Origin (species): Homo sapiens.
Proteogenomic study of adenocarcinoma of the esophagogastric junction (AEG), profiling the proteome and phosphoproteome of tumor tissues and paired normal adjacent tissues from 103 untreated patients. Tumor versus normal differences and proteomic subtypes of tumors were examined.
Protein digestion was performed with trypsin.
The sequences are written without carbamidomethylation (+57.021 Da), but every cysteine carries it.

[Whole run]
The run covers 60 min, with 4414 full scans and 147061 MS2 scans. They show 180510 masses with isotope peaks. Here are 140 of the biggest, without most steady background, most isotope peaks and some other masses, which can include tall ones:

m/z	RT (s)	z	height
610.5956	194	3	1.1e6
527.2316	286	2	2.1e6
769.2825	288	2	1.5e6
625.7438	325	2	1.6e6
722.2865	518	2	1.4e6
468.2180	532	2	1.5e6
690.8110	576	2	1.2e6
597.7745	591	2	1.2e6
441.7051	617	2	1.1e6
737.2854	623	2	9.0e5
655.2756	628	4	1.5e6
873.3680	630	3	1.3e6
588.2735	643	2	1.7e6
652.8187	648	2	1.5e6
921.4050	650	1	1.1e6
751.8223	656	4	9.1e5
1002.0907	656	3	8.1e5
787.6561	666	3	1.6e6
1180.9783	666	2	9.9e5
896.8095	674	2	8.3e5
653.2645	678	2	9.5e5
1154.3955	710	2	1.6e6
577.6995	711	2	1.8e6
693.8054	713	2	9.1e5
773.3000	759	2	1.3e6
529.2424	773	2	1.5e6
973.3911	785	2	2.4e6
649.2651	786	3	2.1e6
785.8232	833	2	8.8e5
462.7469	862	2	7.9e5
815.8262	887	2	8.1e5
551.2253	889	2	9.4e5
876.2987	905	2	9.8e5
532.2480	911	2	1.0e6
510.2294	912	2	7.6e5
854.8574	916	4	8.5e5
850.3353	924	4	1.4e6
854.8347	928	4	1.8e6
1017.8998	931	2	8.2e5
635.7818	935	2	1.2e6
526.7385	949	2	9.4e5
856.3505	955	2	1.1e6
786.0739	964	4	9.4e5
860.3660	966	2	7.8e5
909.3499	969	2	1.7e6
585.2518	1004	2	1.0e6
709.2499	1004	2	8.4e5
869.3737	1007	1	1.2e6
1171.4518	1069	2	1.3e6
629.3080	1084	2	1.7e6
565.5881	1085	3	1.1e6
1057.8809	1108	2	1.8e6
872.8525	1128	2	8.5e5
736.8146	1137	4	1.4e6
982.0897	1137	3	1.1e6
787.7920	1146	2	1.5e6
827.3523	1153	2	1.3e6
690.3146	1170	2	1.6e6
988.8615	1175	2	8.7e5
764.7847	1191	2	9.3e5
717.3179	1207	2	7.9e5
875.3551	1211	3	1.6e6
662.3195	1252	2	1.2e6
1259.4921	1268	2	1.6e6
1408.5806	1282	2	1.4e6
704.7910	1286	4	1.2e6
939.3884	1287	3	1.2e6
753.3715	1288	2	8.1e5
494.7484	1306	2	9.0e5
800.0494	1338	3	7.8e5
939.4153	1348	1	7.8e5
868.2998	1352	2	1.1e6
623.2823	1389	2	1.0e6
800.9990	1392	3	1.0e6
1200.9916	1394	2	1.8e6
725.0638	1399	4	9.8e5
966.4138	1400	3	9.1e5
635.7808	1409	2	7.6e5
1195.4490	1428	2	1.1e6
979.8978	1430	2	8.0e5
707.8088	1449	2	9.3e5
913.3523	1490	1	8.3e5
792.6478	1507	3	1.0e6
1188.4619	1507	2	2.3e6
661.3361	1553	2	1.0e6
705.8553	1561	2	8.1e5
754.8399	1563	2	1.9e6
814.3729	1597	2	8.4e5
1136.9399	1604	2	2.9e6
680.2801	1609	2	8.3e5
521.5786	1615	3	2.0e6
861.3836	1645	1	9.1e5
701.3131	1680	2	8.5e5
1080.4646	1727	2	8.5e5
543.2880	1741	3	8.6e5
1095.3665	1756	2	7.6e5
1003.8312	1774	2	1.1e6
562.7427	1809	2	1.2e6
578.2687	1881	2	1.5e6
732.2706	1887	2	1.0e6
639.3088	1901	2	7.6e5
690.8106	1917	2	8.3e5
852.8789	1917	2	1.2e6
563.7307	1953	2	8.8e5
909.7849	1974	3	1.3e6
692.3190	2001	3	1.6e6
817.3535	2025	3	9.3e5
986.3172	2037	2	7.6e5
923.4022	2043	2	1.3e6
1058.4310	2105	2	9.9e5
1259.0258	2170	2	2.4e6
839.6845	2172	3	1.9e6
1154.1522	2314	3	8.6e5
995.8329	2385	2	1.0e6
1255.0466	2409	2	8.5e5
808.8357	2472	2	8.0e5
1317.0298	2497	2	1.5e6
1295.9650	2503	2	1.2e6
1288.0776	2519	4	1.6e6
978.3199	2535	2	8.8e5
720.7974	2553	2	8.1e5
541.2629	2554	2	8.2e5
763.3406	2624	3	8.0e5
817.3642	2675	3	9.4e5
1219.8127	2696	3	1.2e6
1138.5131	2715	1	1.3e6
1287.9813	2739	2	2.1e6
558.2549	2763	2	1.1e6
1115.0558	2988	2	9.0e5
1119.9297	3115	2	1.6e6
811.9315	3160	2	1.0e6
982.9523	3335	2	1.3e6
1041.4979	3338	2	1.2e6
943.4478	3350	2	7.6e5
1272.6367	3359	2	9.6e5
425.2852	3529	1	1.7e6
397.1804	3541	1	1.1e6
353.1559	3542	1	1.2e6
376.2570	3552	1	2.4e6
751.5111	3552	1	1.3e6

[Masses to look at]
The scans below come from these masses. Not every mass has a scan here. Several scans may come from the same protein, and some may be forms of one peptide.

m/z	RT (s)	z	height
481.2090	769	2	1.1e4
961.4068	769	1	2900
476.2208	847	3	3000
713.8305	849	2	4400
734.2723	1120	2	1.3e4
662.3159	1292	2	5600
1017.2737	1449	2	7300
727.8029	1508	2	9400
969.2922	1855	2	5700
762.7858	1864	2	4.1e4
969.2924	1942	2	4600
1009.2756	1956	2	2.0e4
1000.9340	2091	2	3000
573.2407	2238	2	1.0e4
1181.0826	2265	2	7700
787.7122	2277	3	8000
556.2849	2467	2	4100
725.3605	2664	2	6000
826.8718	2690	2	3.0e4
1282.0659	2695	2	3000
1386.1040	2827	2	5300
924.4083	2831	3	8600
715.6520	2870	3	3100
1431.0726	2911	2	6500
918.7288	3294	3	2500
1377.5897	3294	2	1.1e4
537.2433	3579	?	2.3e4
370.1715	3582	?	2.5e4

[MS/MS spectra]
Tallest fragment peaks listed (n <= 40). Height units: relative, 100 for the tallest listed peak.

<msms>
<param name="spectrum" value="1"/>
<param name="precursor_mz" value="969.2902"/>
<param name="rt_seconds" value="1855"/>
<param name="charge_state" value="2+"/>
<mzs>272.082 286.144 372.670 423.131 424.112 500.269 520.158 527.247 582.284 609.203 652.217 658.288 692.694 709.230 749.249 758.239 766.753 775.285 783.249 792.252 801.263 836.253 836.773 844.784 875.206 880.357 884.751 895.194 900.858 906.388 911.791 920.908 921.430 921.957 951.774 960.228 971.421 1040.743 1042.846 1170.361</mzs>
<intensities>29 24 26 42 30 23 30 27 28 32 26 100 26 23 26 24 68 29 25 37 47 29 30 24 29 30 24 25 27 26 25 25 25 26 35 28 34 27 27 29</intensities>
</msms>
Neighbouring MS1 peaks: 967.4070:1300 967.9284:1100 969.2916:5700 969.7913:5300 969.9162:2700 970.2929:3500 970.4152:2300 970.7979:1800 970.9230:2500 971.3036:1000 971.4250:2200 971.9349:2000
Possible identities:
* SPLNDMS[Phospho]DDDDDDDSSD (0.60)
* SPLNDMSDDDDDDDS[Phospho]SD (0.15)
* SPLNDMSDDDDDDDSS[Phospho]D (0.10)
The site of the modification is ambiguous.
Annotated peaks (top candidate): 658.29 b6, 423.13 y4, 520.16 y5-H2O, 1170.36 b10, 527.25 b5

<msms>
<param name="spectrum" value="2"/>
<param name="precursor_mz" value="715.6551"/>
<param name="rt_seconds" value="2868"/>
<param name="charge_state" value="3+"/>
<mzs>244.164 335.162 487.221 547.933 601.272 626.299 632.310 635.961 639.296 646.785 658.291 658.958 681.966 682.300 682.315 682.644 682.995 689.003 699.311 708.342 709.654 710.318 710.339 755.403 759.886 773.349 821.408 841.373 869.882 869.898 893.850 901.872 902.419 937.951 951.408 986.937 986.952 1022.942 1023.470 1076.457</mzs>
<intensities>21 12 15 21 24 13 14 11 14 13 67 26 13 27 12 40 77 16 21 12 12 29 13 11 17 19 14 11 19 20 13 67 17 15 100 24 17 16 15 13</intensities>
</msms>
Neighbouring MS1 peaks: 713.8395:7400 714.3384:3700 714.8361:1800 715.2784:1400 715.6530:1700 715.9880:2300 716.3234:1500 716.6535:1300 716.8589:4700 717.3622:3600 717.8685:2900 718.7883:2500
Possible identities:
* TAAYGHFGRDS[Phospho]FPWEVPK (0.90)
Annotated peaks: 951.41 b16++, 683.00 p-H3PO4+++, 658.29 y16+++, 901.87 b15++, 986.94 y16++, 601.27 b6, 699.31 y11++, 244.16 y2, 869.90 y14++, 902.42 b16-H3PO4++, 937.95 y16-H3PO4++, 646.79 b12-H3PO4++, 709.65 p-H2O+++, 755.40 y6, 841.37 y13++

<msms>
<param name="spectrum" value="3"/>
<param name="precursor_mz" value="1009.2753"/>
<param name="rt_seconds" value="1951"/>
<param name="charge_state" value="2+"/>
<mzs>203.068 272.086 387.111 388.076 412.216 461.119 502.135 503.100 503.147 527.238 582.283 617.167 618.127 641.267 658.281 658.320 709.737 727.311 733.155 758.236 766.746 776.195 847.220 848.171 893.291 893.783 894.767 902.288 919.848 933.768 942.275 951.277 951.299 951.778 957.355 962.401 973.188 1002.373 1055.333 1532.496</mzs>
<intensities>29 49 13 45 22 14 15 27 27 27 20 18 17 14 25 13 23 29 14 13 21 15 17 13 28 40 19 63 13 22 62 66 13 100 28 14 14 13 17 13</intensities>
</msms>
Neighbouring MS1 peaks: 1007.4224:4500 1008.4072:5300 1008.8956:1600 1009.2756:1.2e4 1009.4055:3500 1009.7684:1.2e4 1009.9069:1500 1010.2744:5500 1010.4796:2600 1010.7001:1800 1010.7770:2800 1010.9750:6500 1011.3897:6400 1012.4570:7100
Possible identities:
* SPLNDMS[Phospho]DDDDDDDSS[Phospho]D (0.90)
* SPLNDMS[Phospho]DDDDDDDS[Phospho]SD (0.05)
The site of the modification is ambiguous.
Annotated peaks (top candidate): 388.08 y3, 727.31 b7-H3PO4, 203.07 y2-H3PO4, 957.36 b9-H3PO4, 527.24 b5, 503.10 y4, 658.28 b6, 412.22 b4, 618.13 y5, 1055.33 b9, 733.16 y6, 641.27 b6-NH3, 1532.50 b14-H3PO4, 848.17 y7

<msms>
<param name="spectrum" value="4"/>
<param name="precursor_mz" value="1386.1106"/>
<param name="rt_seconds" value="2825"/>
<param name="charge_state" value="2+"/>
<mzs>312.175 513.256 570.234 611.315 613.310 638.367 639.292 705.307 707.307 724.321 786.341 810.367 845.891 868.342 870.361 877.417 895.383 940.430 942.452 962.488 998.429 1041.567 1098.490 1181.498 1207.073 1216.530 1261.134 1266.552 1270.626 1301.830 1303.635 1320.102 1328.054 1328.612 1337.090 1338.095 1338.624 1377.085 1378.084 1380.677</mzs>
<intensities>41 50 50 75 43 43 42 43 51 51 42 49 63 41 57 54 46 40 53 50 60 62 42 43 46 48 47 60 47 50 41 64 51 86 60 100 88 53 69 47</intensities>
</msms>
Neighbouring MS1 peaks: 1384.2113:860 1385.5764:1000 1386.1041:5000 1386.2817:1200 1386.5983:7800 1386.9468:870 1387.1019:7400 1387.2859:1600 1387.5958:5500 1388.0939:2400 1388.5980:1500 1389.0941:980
Possible identities:
* QIPSAEDLET[Phospho]DGGGPGQVVDDGLEHR (0.50)
* QIPS[Phospho]AEDLETDGGGPGQVVDDGLEHR (0.10)
The site of the modification is ambiguous.
Annotated peaks (top candidate): 611.32 y5, 845.89 y17-H3PO4++, 1377.09 p-H2O++, 724.32 b7-NH3, 1216.53 y24-H3PO4++, 312.18 y2, 1303.64 y12-H2O, 940.43 y8

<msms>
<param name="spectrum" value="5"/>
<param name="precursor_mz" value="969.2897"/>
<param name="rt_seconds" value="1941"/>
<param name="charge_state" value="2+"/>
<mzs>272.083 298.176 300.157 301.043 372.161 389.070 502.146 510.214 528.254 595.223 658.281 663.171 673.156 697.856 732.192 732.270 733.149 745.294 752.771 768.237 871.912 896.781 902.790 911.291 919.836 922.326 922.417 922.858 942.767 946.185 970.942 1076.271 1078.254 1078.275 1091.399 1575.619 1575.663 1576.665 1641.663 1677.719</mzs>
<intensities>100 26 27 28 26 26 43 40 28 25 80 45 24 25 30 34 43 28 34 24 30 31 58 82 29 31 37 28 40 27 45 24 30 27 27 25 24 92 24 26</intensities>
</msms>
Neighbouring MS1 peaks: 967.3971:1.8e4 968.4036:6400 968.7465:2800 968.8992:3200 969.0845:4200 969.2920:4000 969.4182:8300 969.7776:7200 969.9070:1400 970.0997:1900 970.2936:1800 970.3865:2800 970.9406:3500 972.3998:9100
Possible identities:
* SPLNDMSDDDDDDDSS[Phospho]D (0.70)
* SPLNDMSDDDDDDDS[Phospho]SD (0.10)
* SPLNDMS[Phospho]DDDDDDDSSD (0.10)
The site of the modification is ambiguous.
Annotated peaks (top candidate): 658.28 b6, 733.15 y6, 510.21 b5-NH3, 1078.25 y9, 301.04 y2, 298.18 b3

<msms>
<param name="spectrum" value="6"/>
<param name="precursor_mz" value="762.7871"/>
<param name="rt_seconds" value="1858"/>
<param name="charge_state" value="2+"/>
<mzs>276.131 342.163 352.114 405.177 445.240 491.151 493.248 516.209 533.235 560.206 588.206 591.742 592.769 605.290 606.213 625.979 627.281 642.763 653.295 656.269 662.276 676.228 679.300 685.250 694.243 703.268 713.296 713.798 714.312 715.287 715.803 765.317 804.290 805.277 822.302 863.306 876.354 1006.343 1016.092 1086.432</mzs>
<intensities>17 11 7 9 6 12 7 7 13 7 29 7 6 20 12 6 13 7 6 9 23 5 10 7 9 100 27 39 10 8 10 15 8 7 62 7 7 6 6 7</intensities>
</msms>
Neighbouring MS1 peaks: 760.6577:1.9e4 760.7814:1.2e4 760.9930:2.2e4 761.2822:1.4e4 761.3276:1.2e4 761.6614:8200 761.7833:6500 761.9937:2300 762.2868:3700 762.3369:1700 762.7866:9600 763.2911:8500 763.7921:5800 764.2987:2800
Possible identities:
* FQEQECPPS[Phospho]PEP (0.99)
Annotated peaks: 703.27 y6, 822.30 b6, 713.80 p-H3PO4++, 588.21 y5-H2O, 662.28 b5, 605.29 y6-H3PO4, 276.13 b2, 765.32 y7-H3PO4, 533.24 b4, 491.15 y4-H2O, 606.21 y5, 342.16 y3, 405.18 b3, 804.29 b6-H2O, 863.31 y7, 516.21 b4-NH3, 685.25 y6-H2O, 805.28 b6-NH3

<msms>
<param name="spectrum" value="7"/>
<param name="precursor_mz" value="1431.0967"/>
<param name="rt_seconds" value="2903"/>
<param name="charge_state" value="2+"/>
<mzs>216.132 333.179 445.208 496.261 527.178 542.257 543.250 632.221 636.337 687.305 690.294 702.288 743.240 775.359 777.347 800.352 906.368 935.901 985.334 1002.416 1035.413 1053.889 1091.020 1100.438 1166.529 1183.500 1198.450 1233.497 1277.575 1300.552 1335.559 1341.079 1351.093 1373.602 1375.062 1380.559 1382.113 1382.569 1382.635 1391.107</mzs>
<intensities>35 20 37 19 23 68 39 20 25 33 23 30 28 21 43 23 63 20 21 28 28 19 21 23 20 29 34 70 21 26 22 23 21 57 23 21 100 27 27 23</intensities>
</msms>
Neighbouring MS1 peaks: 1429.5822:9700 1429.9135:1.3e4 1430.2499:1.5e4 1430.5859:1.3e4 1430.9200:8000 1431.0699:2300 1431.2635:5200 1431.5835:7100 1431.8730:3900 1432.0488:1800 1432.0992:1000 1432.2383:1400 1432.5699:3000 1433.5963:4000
Possible identities:
* T[Phospho]SSGRSESNLSSVCYIFESNNEGEK (0.35)
* TS[Phospho]SGRSESNLSSVCYIFESNNEGEK (0.10)
* TSSGRSESNLS[Phospho]SVCYIFESNNEGEK (0.10)
* TSS[Phospho]GRSESNLSSVCYIFESNNEGEK (0.10)
The site of the modification is ambiguous.
Annotated peaks (top candidate): 1382.11 p-H3PO4++, 906.37 y8, 777.35 y7, 687.31 b7-H3PO4, 690.29 y6, 333.18 y3, 1166.53 y10

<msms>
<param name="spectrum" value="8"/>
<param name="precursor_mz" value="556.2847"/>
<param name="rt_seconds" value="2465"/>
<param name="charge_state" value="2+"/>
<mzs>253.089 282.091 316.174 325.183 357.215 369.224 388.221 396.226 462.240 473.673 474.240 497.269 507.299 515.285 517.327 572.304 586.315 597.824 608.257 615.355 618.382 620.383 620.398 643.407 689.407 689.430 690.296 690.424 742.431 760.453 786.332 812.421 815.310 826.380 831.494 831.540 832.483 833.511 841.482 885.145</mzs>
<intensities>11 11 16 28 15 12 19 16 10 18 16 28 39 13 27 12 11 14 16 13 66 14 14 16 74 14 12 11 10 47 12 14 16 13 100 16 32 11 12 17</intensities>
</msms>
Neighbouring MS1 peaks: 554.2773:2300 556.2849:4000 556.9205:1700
Possible identities:
* S[Phospho]IAAATSALVK (0.99)
Annotated peaks: 831.49 y9, 618.38 y6, 760.45 y8, 507.30 p-H3PO4++, 325.18 b4-H3PO4, 497.27 b6-H3PO4, 517.33 y5, 396.23 b5-H3PO4, 689.43 y7, 742.43 y8-H2O

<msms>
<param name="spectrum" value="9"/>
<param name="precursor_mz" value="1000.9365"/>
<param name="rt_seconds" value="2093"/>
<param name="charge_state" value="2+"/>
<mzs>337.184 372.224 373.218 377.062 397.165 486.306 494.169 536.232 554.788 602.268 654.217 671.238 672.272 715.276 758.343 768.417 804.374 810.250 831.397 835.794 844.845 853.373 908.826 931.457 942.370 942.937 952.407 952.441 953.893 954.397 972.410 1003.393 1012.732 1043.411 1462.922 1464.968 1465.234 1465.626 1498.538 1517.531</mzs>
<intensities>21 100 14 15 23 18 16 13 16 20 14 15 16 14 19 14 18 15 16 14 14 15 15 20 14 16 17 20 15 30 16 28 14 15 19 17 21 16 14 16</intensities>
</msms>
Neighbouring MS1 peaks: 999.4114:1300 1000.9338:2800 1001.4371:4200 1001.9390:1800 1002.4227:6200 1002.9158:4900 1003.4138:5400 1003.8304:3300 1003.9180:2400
Possible identities:
* IESSDSEEIETS[Phospho]ELPQK (0.15)
* IESSDS[Phospho]EEIETSELPQK (0.15)
* IESS[Phospho]DSEEIETSELPQK (0.10)
* IES[Phospho]SDSEEIETSELPQK (0.10)
The site of the modification is ambiguous.
Annotated peaks (top candidate): 372.22 y3, 972.41 b9-H2O, 1498.54 b13-H2O

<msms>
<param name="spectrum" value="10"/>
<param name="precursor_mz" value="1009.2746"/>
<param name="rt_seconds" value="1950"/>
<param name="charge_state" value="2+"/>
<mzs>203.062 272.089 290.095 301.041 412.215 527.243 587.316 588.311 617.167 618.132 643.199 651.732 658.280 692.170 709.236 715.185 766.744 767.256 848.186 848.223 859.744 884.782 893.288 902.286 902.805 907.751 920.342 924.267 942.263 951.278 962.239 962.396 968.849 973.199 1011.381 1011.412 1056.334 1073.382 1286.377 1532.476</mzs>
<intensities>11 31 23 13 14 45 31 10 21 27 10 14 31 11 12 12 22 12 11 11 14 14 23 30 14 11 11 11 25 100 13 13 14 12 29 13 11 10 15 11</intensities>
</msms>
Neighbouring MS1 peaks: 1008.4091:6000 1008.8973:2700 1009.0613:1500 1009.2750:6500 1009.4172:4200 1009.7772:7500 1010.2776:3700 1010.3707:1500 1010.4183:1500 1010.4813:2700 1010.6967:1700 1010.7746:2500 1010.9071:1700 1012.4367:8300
Same precursor as scan 3 and at about the same time. Recurring here: that scan's b4, b5, b6, y5 and y7.
Possible identities:
* SPLNDMS[Phospho]DDDDDDDSS[Phospho]D (0.85)
Annotated peaks: 527.24 b5, 658.28 b6, 618.13 y5, 290.10 y3-H3PO4, 412.22 b4, 301.04 y2, 203.06 y2-H3PO4, 848.19 y7, 1532.48 b14-H3PO4

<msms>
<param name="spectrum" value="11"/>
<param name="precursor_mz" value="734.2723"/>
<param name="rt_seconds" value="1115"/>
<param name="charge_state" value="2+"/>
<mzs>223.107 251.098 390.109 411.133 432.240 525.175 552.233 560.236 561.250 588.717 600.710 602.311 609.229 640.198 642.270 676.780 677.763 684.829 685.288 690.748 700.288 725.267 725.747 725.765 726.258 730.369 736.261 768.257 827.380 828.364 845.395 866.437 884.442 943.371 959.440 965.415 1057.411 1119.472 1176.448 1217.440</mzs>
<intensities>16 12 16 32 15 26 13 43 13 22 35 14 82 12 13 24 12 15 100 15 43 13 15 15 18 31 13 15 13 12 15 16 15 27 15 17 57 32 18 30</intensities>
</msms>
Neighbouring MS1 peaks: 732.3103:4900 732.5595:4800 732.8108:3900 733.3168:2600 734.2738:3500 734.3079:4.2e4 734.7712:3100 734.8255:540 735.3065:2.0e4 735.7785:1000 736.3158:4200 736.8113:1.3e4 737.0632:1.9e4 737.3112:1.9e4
Possible identities:
* SYCNDQS[Phospho]TGDIK (0.65)
* SYCNDQST[Phospho]GDIK (0.30)
The site of the modification is ambiguous.
Annotated peaks (top candidate): 685.29 p-H3PO4++, 609.23 y10++, 1057.41 y9, 700.29 y6, 560.24 y10-H3PO4++, 600.71 y10-NH3++, 411.13 b3, 1119.47 y10-H3PO4, 730.37 y7-H3PO4, 1217.44 y10, 943.37 y8, 525.18 b4, 390.11 int. CND, 223.11 a2, 725.77 p-NH3++, 690.75 y11++, 768.26 b6, 845.40 y8-H3PO4, 959.44 y9-H3PO4, 432.24 y4, 602.31 y6-H3PO4, 725.27 p-H2O++, 251.10 b2, 828.36 y7, 640.20 b5

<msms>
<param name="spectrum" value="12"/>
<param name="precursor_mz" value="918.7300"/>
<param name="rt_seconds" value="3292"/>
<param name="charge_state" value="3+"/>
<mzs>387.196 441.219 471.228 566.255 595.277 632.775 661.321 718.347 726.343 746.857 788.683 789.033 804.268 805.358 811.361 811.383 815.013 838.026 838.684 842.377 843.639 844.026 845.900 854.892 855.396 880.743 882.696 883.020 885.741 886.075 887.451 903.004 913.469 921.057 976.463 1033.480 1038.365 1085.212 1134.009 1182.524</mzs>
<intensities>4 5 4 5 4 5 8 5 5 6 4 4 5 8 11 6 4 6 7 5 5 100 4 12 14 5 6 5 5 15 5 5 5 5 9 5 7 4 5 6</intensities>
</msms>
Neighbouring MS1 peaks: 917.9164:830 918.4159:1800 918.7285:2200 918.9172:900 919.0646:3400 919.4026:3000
Possible identities:
* [Gln->pyro-Glu]-QIPS[Phospho]AEDLETDGGGPGQVVDDGLEHR (0.90)
Annotated peaks: 844.03 y24+++, 886.08 p-H3PO4+++, 855.40 y17++ isotope, 854.89 y17++, 661.32 y12++, 746.86 y15++, 726.34 y6, 1033.48 y20++, 441.22 y3, 804.27 b7, 718.35 y14++, 845.90 y17-H2O++

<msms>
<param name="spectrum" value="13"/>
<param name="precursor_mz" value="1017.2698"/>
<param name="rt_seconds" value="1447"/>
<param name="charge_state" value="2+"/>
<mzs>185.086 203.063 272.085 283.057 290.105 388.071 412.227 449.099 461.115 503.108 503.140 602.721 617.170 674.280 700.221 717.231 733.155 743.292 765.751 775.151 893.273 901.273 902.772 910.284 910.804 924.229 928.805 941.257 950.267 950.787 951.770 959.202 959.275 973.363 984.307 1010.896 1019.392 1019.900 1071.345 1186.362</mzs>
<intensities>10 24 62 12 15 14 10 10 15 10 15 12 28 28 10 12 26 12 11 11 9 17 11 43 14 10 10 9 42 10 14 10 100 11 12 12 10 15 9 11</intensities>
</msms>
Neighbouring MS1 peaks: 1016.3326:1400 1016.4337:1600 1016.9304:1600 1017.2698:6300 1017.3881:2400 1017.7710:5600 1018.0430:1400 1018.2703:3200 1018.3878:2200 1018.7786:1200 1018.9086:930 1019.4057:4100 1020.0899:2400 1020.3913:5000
Against scan 3, this peptide measures about 15.99 Da heavier. The peaks in common include that scan's y3, y4 and y6. Shifted by that mass: scan 3's b6 to 674.28, b9 to 1071.35.
Possible identities:
* SPLNDM[Oxidation]S[Phospho]DDDDDDDSS[Phospho]D (0.80)
* SPLNDM[Oxidation]S[Phospho]DDDDDDDS[Phospho]SD (0.10)
* S[Phospho]PLNDM[Oxidation]SDDDDDDDSS[Phospho]D (0.10)
The site of the modification is ambiguous.
Annotated peaks (top candidate): 674.28 b6, 733.16 y6, 203.06 y2-H3PO4, 461.12 int. DDDD, 388.07 y3, 743.29 b7-H3PO4, 1186.36 b10, 973.36 b9-H3PO4, 412.23 b4, 503.11 y4, 1071.35 b9

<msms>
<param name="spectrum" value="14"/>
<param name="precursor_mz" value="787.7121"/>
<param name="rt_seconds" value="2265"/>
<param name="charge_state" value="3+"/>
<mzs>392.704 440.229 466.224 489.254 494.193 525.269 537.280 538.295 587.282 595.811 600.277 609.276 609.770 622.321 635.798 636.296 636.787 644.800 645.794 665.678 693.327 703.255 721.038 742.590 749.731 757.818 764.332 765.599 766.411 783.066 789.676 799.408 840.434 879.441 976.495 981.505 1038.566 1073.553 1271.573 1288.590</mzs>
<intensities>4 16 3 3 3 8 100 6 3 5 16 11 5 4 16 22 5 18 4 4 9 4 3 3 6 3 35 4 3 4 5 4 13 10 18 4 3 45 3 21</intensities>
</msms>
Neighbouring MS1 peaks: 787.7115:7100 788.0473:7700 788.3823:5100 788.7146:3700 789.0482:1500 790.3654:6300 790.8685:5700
Possible identities:
* TRS[Phospho]EPLPPSATAPPPPGPMQPR (0.35)
* T[Phospho]RSEPLPPSATAPPPPGPMQPR (0.20)
The site of the modification is ambiguous.
Annotated peaks (top candidate): 537.28 y10++, 1073.55 y10, 764.33 b6, 636.30 b12-H2O++ isotope, 1288.59 b12, 644.80 b12++, 976.50 y9, 600.28 b11-H2O++, 635.80 b12-H2O++, 440.23 y8++, 609.28 b11++, 879.44 y8, 693.33 b13++, 525.27 int. PPSATA, 595.81 b12-H3PO4++, 799.41 y16++, 1271.57 b12-NH3

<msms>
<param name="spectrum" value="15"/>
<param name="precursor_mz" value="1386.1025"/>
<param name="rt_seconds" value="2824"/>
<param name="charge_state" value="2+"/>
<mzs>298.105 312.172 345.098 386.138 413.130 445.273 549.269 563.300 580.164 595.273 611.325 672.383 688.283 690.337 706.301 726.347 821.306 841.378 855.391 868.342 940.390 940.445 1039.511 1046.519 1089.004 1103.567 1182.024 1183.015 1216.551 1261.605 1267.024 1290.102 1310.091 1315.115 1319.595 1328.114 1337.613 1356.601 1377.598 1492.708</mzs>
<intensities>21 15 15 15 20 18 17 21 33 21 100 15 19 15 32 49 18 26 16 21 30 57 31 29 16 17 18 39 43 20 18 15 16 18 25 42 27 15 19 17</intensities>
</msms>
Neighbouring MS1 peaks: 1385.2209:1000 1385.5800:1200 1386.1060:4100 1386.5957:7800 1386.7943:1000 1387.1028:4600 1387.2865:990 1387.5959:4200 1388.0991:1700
Possible identities:
* QIPS[Phospho]AEDLETDGGGPGQVVDDGLEHR (0.85)
* QIPSAEDLET[Phospho]DGGGPGQVVDDGLEHR (0.05)
The site of the modification is ambiguous.
Annotated peaks (top candidate): 611.33 y5, 940.45 y8, 726.35 y6, 1216.55 y24-H3PO4++, 580.16 int. PS[Phospho]AED, 1039.51 y9, 841.38 y7, 1377.60 p-NH3++, 821.31 b7, 1492.71 y15, 312.17 y2

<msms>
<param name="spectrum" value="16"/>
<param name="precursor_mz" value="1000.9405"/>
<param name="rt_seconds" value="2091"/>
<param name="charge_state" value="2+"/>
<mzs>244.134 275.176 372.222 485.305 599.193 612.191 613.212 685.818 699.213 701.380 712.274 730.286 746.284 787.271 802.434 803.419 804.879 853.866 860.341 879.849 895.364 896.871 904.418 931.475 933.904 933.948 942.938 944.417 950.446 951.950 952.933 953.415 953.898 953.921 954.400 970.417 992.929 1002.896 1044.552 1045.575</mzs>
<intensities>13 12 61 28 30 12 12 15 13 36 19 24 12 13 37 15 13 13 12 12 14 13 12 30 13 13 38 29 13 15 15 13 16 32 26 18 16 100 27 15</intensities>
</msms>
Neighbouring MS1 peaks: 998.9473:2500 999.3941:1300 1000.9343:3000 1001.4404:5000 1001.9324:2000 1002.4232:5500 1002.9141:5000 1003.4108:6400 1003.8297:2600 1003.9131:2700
Possible identities:
* IESS[Phospho]DSEEIETSELPQK (0.50)
* IESSDS[Phospho]EEIETSELPQK (0.30)
* IES[Phospho]SDSEEIETSELPQK (0.20)
The site of the modification is ambiguous.
Annotated peaks (top candidate): 372.22 y3, 802.43 y7, 701.38 y6, 931.48 y8, 485.31 y4, 1044.55 y9, 730.29 b7-H3PO4, 951.95 p-H3PO4++, 699.21 b6, 275.18 y2, 612.19 b5

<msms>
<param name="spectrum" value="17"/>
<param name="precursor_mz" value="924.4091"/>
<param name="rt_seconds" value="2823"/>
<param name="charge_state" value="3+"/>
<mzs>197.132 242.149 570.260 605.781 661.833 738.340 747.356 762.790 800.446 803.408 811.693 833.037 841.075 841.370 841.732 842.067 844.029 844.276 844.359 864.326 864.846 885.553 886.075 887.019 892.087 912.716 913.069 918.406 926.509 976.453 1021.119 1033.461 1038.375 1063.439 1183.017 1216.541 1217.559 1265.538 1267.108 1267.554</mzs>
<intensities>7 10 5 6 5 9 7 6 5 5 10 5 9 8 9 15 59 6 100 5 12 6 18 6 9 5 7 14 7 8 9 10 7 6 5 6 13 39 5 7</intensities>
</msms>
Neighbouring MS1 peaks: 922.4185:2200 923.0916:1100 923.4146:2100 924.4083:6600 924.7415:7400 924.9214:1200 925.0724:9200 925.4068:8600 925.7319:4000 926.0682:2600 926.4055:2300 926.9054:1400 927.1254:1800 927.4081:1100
Possible identities:
* QIPS[Phospho]AEDLETDGGGPGQVVDDGLEHR (0.55)
* QIPSAEDLET[Phospho]DGGGPGQVVDDGLEHR (0.05)
The site of the modification is ambiguous.
Annotated peaks (top candidate): 844.36 y24+++ isotope, 844.03 y24+++, 1265.54 y24++, 918.41 p-H2O+++, 1033.46 y20++, 242.15 b2, 738.34 y15-NH3++, 841.37 y7, 1063.44 b9, 1216.54 y24-H3PO4++

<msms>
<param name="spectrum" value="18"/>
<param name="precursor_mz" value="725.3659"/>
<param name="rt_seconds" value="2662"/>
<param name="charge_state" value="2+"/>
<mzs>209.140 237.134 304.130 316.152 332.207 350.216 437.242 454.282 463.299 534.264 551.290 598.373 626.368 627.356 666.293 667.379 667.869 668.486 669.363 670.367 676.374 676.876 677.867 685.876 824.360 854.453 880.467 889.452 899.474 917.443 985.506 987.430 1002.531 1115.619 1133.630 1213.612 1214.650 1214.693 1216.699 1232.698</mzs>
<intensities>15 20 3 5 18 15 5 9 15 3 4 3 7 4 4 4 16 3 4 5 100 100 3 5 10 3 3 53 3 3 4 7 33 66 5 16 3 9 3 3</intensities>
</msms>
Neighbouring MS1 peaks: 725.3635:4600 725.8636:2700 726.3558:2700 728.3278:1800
Possible identities:
* HVLLYGTNPLS[Phospho]R (0.98)
Annotated peaks: 676.88 p-H3PO4++ isotope, 676.37 p-H3PO4++, 1115.62 y10-H3PO4, 889.45 y8-H3PO4, 1002.53 y9-H3PO4, 237.13 b2, 332.21 b3-H2O, 350.22 b3, 463.30 b4, 209.14 a2, 824.36 y7, 1214.69 y11-H3PO4, 454.28 y4-H3PO4, 987.43 y8, 626.37 b5, 669.36 y6-H3PO4, 666.29 y5, 598.37 a5, 880.47 b8-H2O

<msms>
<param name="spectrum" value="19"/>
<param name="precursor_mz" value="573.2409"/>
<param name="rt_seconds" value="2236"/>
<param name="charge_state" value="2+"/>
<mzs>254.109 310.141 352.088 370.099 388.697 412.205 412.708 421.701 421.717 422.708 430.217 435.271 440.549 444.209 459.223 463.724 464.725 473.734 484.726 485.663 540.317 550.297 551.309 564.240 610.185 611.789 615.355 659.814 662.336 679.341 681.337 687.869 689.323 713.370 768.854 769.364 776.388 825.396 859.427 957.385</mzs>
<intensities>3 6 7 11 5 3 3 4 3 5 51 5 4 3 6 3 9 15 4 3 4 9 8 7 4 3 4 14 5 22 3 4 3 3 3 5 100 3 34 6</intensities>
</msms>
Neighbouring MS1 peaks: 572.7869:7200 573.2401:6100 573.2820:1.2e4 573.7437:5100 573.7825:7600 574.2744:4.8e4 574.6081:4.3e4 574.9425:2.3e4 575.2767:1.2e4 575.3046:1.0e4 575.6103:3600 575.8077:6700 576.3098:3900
Possible identities:
* TST[Phospho]PEDFIR (0.98)
Annotated peaks: 776.39 y6, 430.22 y7-H3PO4++, 859.43 y7-H3PO4, 679.34 y5, 473.73 y8-H3PO4++, 370.10 b3, 550.30 y4, 564.24 p-H2O++, 352.09 b3-H2O, 388.70 y6++, 435.27 y3

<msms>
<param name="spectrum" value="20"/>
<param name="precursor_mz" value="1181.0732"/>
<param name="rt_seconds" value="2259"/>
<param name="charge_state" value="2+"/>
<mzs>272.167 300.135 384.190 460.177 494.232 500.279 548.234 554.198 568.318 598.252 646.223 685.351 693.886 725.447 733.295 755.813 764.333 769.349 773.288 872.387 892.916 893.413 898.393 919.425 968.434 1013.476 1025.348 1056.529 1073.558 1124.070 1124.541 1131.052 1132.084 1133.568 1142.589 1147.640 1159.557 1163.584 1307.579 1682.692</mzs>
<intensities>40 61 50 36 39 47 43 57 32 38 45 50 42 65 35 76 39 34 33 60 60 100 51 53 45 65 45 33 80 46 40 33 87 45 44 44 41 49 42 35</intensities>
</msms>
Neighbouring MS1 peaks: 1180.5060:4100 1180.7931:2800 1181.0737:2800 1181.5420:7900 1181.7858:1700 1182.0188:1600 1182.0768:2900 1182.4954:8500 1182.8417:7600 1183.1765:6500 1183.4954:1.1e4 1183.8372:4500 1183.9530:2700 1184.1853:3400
Possible identities:
* TRS[Phospho]EPLPPSATAPPPPGPMQPR (0.35)
* T[Phospho]RSEPLPPSATAPPPPGPMQPR (0.25)
The site of the modification is ambiguous.
Annotated peaks (top candidate): 1132.08 p-H3PO4++, 1073.56 y10, 554.20 b4, 685.35 y6, 764.33 b6, 1056.53 y10-NH3

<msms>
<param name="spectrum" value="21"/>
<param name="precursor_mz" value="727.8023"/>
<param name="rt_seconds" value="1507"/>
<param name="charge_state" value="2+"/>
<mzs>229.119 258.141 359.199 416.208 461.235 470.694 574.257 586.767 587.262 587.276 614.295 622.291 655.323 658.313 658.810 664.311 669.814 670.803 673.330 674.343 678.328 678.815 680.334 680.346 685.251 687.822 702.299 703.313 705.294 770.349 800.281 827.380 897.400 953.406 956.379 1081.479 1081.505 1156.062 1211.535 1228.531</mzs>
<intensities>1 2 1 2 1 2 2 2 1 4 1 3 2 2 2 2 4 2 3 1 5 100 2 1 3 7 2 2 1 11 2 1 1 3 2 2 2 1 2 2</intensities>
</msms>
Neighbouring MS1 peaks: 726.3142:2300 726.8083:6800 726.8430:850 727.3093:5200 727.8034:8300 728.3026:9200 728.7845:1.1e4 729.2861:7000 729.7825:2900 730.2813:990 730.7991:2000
Possible identities:
* [Acetyl]-AAAGWRDGS[Phospho]GQEK (0.99)
Annotated peaks: 678.82 p-H3PO4++, 770.35 b7, 587.28 y6-H3PO4, 685.25 y6, 622.29 y12-H3PO4++, 953.41 b10-H3PO4, 655.32 b6, 258.14 y2-H2O, 956.38 y8, 586.77 y11-H3PO4++, 800.28 y7, 702.30 y7-H3PO4, 1081.48 b11-H3PO4, 461.24 y4, 827.38 b8

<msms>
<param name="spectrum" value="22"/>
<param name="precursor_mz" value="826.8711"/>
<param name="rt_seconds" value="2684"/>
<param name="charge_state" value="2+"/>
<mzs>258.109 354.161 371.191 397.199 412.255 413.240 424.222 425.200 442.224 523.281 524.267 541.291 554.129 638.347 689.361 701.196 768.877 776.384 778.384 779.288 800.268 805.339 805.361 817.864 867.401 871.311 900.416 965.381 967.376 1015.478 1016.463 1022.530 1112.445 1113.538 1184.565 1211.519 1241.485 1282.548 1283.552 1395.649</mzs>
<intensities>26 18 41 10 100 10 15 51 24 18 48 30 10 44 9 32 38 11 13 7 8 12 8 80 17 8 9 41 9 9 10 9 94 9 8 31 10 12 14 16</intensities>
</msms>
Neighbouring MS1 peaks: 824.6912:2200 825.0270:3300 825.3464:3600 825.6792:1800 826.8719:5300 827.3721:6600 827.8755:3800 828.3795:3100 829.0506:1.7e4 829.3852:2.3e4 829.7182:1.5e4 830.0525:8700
Possible identities:
* QELAVFCS[Phospho]PEPPAK (0.99)
Annotated peaks: 412.26 y4, 1112.45 b9, 817.86 p-H2O++, 425.20 b4-NH3, 524.27 b5-NH3, 638.35 y6, 371.19 b3, 965.38 y8, 1211.52 y10, 541.29 b5, 258.11 b2, 442.22 b4, 354.16 b3-NH3, 523.28 b5-H2O, 867.40 y8-H3PO4, 1395.65 y12, 424.22 b4-H2O, 1283.55 y11 isotope, 1282.55 y11, 805.34 y7, 1241.49 b10, 554.13 int. CS[Phospho]PE, 413.24 int. ELAV, 1113.54 y10-H3PO4, 1184.57 y11-H3PO4

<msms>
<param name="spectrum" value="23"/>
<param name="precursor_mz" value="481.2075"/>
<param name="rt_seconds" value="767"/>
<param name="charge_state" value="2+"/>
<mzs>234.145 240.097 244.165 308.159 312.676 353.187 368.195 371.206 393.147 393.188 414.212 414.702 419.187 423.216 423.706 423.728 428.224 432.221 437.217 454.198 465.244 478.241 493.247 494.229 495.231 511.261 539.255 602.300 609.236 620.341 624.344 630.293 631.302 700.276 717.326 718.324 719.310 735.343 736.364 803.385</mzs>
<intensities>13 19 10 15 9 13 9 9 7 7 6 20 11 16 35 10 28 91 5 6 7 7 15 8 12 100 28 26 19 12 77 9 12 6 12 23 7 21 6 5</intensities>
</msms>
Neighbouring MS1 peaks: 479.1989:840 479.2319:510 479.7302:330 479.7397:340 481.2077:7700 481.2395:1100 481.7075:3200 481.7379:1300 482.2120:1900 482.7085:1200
Possible identities:
* [Gln->pyro-Glu]-QQLT[Phospho]GHSK (0.99)
Annotated peaks: 511.26 y5-H3PO4, 432.22 p-H3PO4++, 624.34 y6-H3PO4, 428.22 y4, 240.10 b2, 609.24 y5, 493.25 b5-H3PO4, 353.19 b3, 234.15 y2, 717.33 b7-H3PO4, 312.68 y6-H3PO4++, 371.21 y3, 630.29 b6-H3PO4

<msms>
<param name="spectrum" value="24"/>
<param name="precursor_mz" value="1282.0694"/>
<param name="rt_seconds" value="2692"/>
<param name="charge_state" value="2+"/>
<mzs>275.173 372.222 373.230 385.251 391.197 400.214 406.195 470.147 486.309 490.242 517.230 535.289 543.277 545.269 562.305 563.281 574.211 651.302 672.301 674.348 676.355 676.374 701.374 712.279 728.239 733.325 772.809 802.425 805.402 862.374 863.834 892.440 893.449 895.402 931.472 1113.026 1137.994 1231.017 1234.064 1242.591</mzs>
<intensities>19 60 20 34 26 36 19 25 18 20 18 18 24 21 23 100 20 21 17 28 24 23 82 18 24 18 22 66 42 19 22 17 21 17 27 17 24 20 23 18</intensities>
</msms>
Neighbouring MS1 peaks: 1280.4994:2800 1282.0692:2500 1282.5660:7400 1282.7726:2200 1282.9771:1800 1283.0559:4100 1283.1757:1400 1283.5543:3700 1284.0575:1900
Possible identities:
* TAVQYIESS[Phospho]DSEEIETSELPQK (0.35)
* TAVQYIESSDS[Phospho]EEIETSELPQK (0.35)
* TAVQYIES[Phospho]SDSEEIETSELPQK (0.20)
The site of the modification is ambiguous.
Annotated peaks (top candidate): 563.28 b5, 701.37 y6, 802.43 y7, 372.22 y3, 805.40 b7, 400.21 b4, 931.47 y8, 391.20 int. VQY, 1137.99 y19-NH3++, 676.37 b6, 545.27 b5-H2O, 275.17 y2, 406.20 int. YIE, 535.29 a5, 895.40 y16-H3PO4++, 892.44 b8

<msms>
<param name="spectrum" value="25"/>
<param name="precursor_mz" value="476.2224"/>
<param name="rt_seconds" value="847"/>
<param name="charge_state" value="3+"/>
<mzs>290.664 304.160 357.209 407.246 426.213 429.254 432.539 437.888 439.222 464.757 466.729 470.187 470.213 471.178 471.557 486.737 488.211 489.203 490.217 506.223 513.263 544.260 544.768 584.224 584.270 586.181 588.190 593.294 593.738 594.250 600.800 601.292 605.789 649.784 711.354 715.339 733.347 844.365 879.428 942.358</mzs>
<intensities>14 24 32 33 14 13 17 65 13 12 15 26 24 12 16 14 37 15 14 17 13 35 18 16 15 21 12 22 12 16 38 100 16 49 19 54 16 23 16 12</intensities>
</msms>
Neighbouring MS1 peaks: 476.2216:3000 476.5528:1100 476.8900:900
Possible identities:
* KLDKENLS[Phospho]DER (0.99)
Annotated peaks: 601.29 y5-H3PO4, 715.34 y6-H3PO4, 649.78 y10++, 600.80 y10-H3PO4++, 488.21 y4-H3PO4, 544.26 y9-H3PO4++, 357.21 b3, 470.21 p-H2O+++, 304.16 y2, 844.37 y7-H3PO4, 586.18 y4, 711.35 b6-NH3, 486.74 y8-H3PO4++, 513.26 b9-H3PO4++, 942.36 y7

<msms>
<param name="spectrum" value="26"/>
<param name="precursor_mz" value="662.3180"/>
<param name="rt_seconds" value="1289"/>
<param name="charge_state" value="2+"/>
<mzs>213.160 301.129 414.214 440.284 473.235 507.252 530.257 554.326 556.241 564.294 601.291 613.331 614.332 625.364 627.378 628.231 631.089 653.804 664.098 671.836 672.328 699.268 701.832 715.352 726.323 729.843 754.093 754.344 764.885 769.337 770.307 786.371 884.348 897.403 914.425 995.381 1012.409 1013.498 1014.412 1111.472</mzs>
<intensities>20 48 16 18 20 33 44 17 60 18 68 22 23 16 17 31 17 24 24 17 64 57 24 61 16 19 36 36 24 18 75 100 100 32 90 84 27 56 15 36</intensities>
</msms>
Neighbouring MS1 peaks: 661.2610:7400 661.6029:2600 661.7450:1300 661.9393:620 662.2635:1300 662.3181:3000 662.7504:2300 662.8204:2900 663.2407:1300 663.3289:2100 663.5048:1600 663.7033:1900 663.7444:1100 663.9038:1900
Possible identities:
* VLVQNAAGS[Phospho]QEK (0.99)
Annotated peaks: 786.37 y8-H3PO4, 884.35 y8, 914.43 y9-H3PO4, 995.38 y9-NH3, 770.31 y7, 601.29 y6-H3PO4, 672.33 y7-H3PO4, 556.24 y10++, 699.27 y6, 1013.50 y10-H3PO4, 530.26 y5-H3PO4, 1111.47 y10, 507.25 y10-H3PO4++, 628.23 y5, 1012.41 y9, 653.80 p-NH3++, 613.33 p-H3PO4++, 213.16 b2, 473.24 y4-H3PO4, 440.28 b4, 554.33 b5, 625.36 b6

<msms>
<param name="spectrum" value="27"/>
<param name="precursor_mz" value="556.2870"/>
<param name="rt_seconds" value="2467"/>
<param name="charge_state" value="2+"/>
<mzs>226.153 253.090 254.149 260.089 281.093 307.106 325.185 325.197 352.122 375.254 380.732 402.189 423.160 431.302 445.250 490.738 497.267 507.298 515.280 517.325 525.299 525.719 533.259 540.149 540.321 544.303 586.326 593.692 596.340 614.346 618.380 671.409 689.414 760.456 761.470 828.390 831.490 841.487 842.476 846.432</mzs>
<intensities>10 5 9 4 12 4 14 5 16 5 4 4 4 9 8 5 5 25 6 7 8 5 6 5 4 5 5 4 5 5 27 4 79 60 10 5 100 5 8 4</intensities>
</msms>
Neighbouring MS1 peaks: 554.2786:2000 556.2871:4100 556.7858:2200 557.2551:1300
The same precursor as scan 8 and at about the same time. Recurring here: scan 8's y5, y6, y7, y8 and y9.
Possible identities:
* S[Phospho]IAAATSALVK (0.99)
Annotated peaks: 831.49 y9, 689.41 y7, 760.46 y8, 618.38 y6, 507.30 p-H3PO4++, 352.12 b3, 325.19 b4-H3PO4, 281.09 b2, 254.15 b3-H3PO4, 517.33 y5, 253.09 a2, 497.27 b6-H3PO4, 671.41 y7-H2O, 423.16 b4, 380.73 y8++

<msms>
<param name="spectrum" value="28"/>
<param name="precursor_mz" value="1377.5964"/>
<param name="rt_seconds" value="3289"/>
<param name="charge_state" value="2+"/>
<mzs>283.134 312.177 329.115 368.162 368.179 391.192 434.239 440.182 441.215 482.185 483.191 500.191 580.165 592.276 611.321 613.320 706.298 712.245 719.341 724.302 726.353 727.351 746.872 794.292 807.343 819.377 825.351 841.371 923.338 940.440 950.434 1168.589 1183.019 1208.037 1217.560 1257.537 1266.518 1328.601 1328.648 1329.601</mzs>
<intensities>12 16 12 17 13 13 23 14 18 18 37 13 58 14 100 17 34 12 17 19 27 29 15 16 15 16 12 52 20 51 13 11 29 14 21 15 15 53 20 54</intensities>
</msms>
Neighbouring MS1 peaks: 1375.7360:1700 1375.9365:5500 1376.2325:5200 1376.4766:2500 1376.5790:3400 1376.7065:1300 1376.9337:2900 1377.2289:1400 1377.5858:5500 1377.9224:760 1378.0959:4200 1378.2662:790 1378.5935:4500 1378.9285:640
The same neutral mass as scan 12, in a different charge state and at about the same time. A modification may sit on another residue here, which would move the fragments between the two sites. Recurring here: scan 12's y3, y6 and y15++.
Possible identities:
* [Gln->pyro-Glu]-QIPSAEDLET[Phospho]DGGGPGQVVDDGLEHR (0.50)
* [Gln->pyro-Glu]-QIPS[Phospho]AEDLETDGGGPGQVVDDGLEHR (0.35)
The site of the modification is ambiguous.
Annotated peaks (top candidate): 611.32 y5, 1328.60 p-H3PO4++, 841.37 y7, 940.44 y8, 706.30 b7-H2O, 726.35 y6, 724.30 b7, 441.22 y3, 312.18 y2, 819.38 b8-H2O, 746.87 y15++, 391.19 b4-H2O, 500.19 int. PSAED

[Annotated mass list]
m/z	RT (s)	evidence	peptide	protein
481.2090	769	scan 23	[Gln->pyro-Glu]-QQLT[Phospho]GHSK	TLN1
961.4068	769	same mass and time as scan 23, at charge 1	[Gln->pyro-Glu]-QQLT[Phospho]GHSK	TLN1
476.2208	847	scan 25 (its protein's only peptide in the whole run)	KLDKENLS[Phospho]DER	UPF3B (rests on one peptide)
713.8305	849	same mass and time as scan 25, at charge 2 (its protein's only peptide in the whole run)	KLDKENLS[Phospho]DER	UPF3B (rests on one peptide)
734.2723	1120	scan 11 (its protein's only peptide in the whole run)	SYCNDQS[Phospho]TGDIK (site uncertain)	HPRT1 (rests on one peptide)
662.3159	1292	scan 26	VLVQNAAGS[Phospho]QEK	TLN1
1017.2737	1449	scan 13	SPLNDM[Oxidation]S[Phospho]DDDDDDDSS[Phospho]D (site uncertain)	PLEKHF2
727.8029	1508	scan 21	[Acetyl]-AAAGWRDGS[Phospho]GQEK	RRAS2
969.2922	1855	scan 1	SPLNDMS[Phospho]DDDDDDDSSD (site uncertain)	PLEKHF2
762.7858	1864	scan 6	FQEQECPPS[Phospho]PEP	RRAS2
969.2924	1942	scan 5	SPLNDMSDDDDDDDSS[Phospho]D (site uncertain)	PLEKHF2
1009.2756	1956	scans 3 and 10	SPLNDMS[Phospho]DDDDDDDSS[Phospho]D (site uncertain)	PLEKHF2
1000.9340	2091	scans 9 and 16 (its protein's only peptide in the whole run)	IESS[Phospho]DSEEIETSELPQK (site uncertain)	HLTF (rests on one peptide)
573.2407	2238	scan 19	TST[Phospho]PEDFIR	TLN1
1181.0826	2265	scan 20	TRS[Phospho]EPLPPSATAPPPPGPMQPR (only a guess)	HDAC7, if the peptide is right
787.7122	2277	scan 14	TRS[Phospho]EPLPPSATAPPPPGPMQPR (only a guess)	HDAC7, if the peptide is right
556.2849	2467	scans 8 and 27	S[Phospho]IAAATSALVK	TLN1 (or a close relative)
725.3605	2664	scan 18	HVLLYGTNPLS[Phospho]R	HDAC7
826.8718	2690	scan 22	QELAVFCS[Phospho]PEPPAK	TLN1
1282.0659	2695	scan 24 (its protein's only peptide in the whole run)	TAVQYIESS[Phospho]DSEEIETSELPQK (site uncertain)	HLTF (rests on one peptide)
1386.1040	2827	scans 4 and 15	QIPS[Phospho]AEDLETDGGGPGQVVDDGLEHR (site uncertain)	HDAC7
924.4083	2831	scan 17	QIPS[Phospho]AEDLETDGGGPGQVVDDGLEHR (uncertain)	HDAC7, if the peptide is right
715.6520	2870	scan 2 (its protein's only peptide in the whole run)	TAAYGHFGRDS[Phospho]FPWEVPK	MAT2A (rests on one peptide)
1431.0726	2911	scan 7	T[Phospho]SSGRSESNLSSVCYIFESNNEGEK (only a guess)	APPL1, if the peptide is right
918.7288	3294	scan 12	[Gln->pyro-Glu]-QIPS[Phospho]AEDLETDGGGPGQVVDDGLEHR	HDAC7
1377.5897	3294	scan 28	[Gln->pyro-Glu]-QIPSAEDLET[Phospho]DGGGPGQVVDDGLEHR (site uncertain)	HDAC7
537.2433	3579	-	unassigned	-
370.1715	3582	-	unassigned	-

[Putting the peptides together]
- Scans 6 and 21: 2 peptides of Ras-related protein R-Ras2 (RRAS2, P62070). These scans cover residues 2-14 and 178-189 of its 204 residues.
- Scans 8, 19, 22, 23, 26 and 27: 5 peptides of Talin-1 (TLN1, Q9Y490). These scans cover residues 2032-2043, 2155-2177, 2267-2274 and 2351-2361 of its 2541 residues. 1 of the peptides could also come from a close relative.
- Scans 12, 15, 18 and 28: 2 peptides of Histone deacetylase 7 (HDAC7, Q8WUI4). These scans cover residues 402-427 and 585-596 of its 952 residues. Scans 4, 14, 17 and 20 may belong here too.
- Scans 16 and 24: 2 peptides of Helicase-like transcription factor (HLTF, Q14527). These scans cover residues 390-411 of its 1009 residues. Scan 9 may belong here too.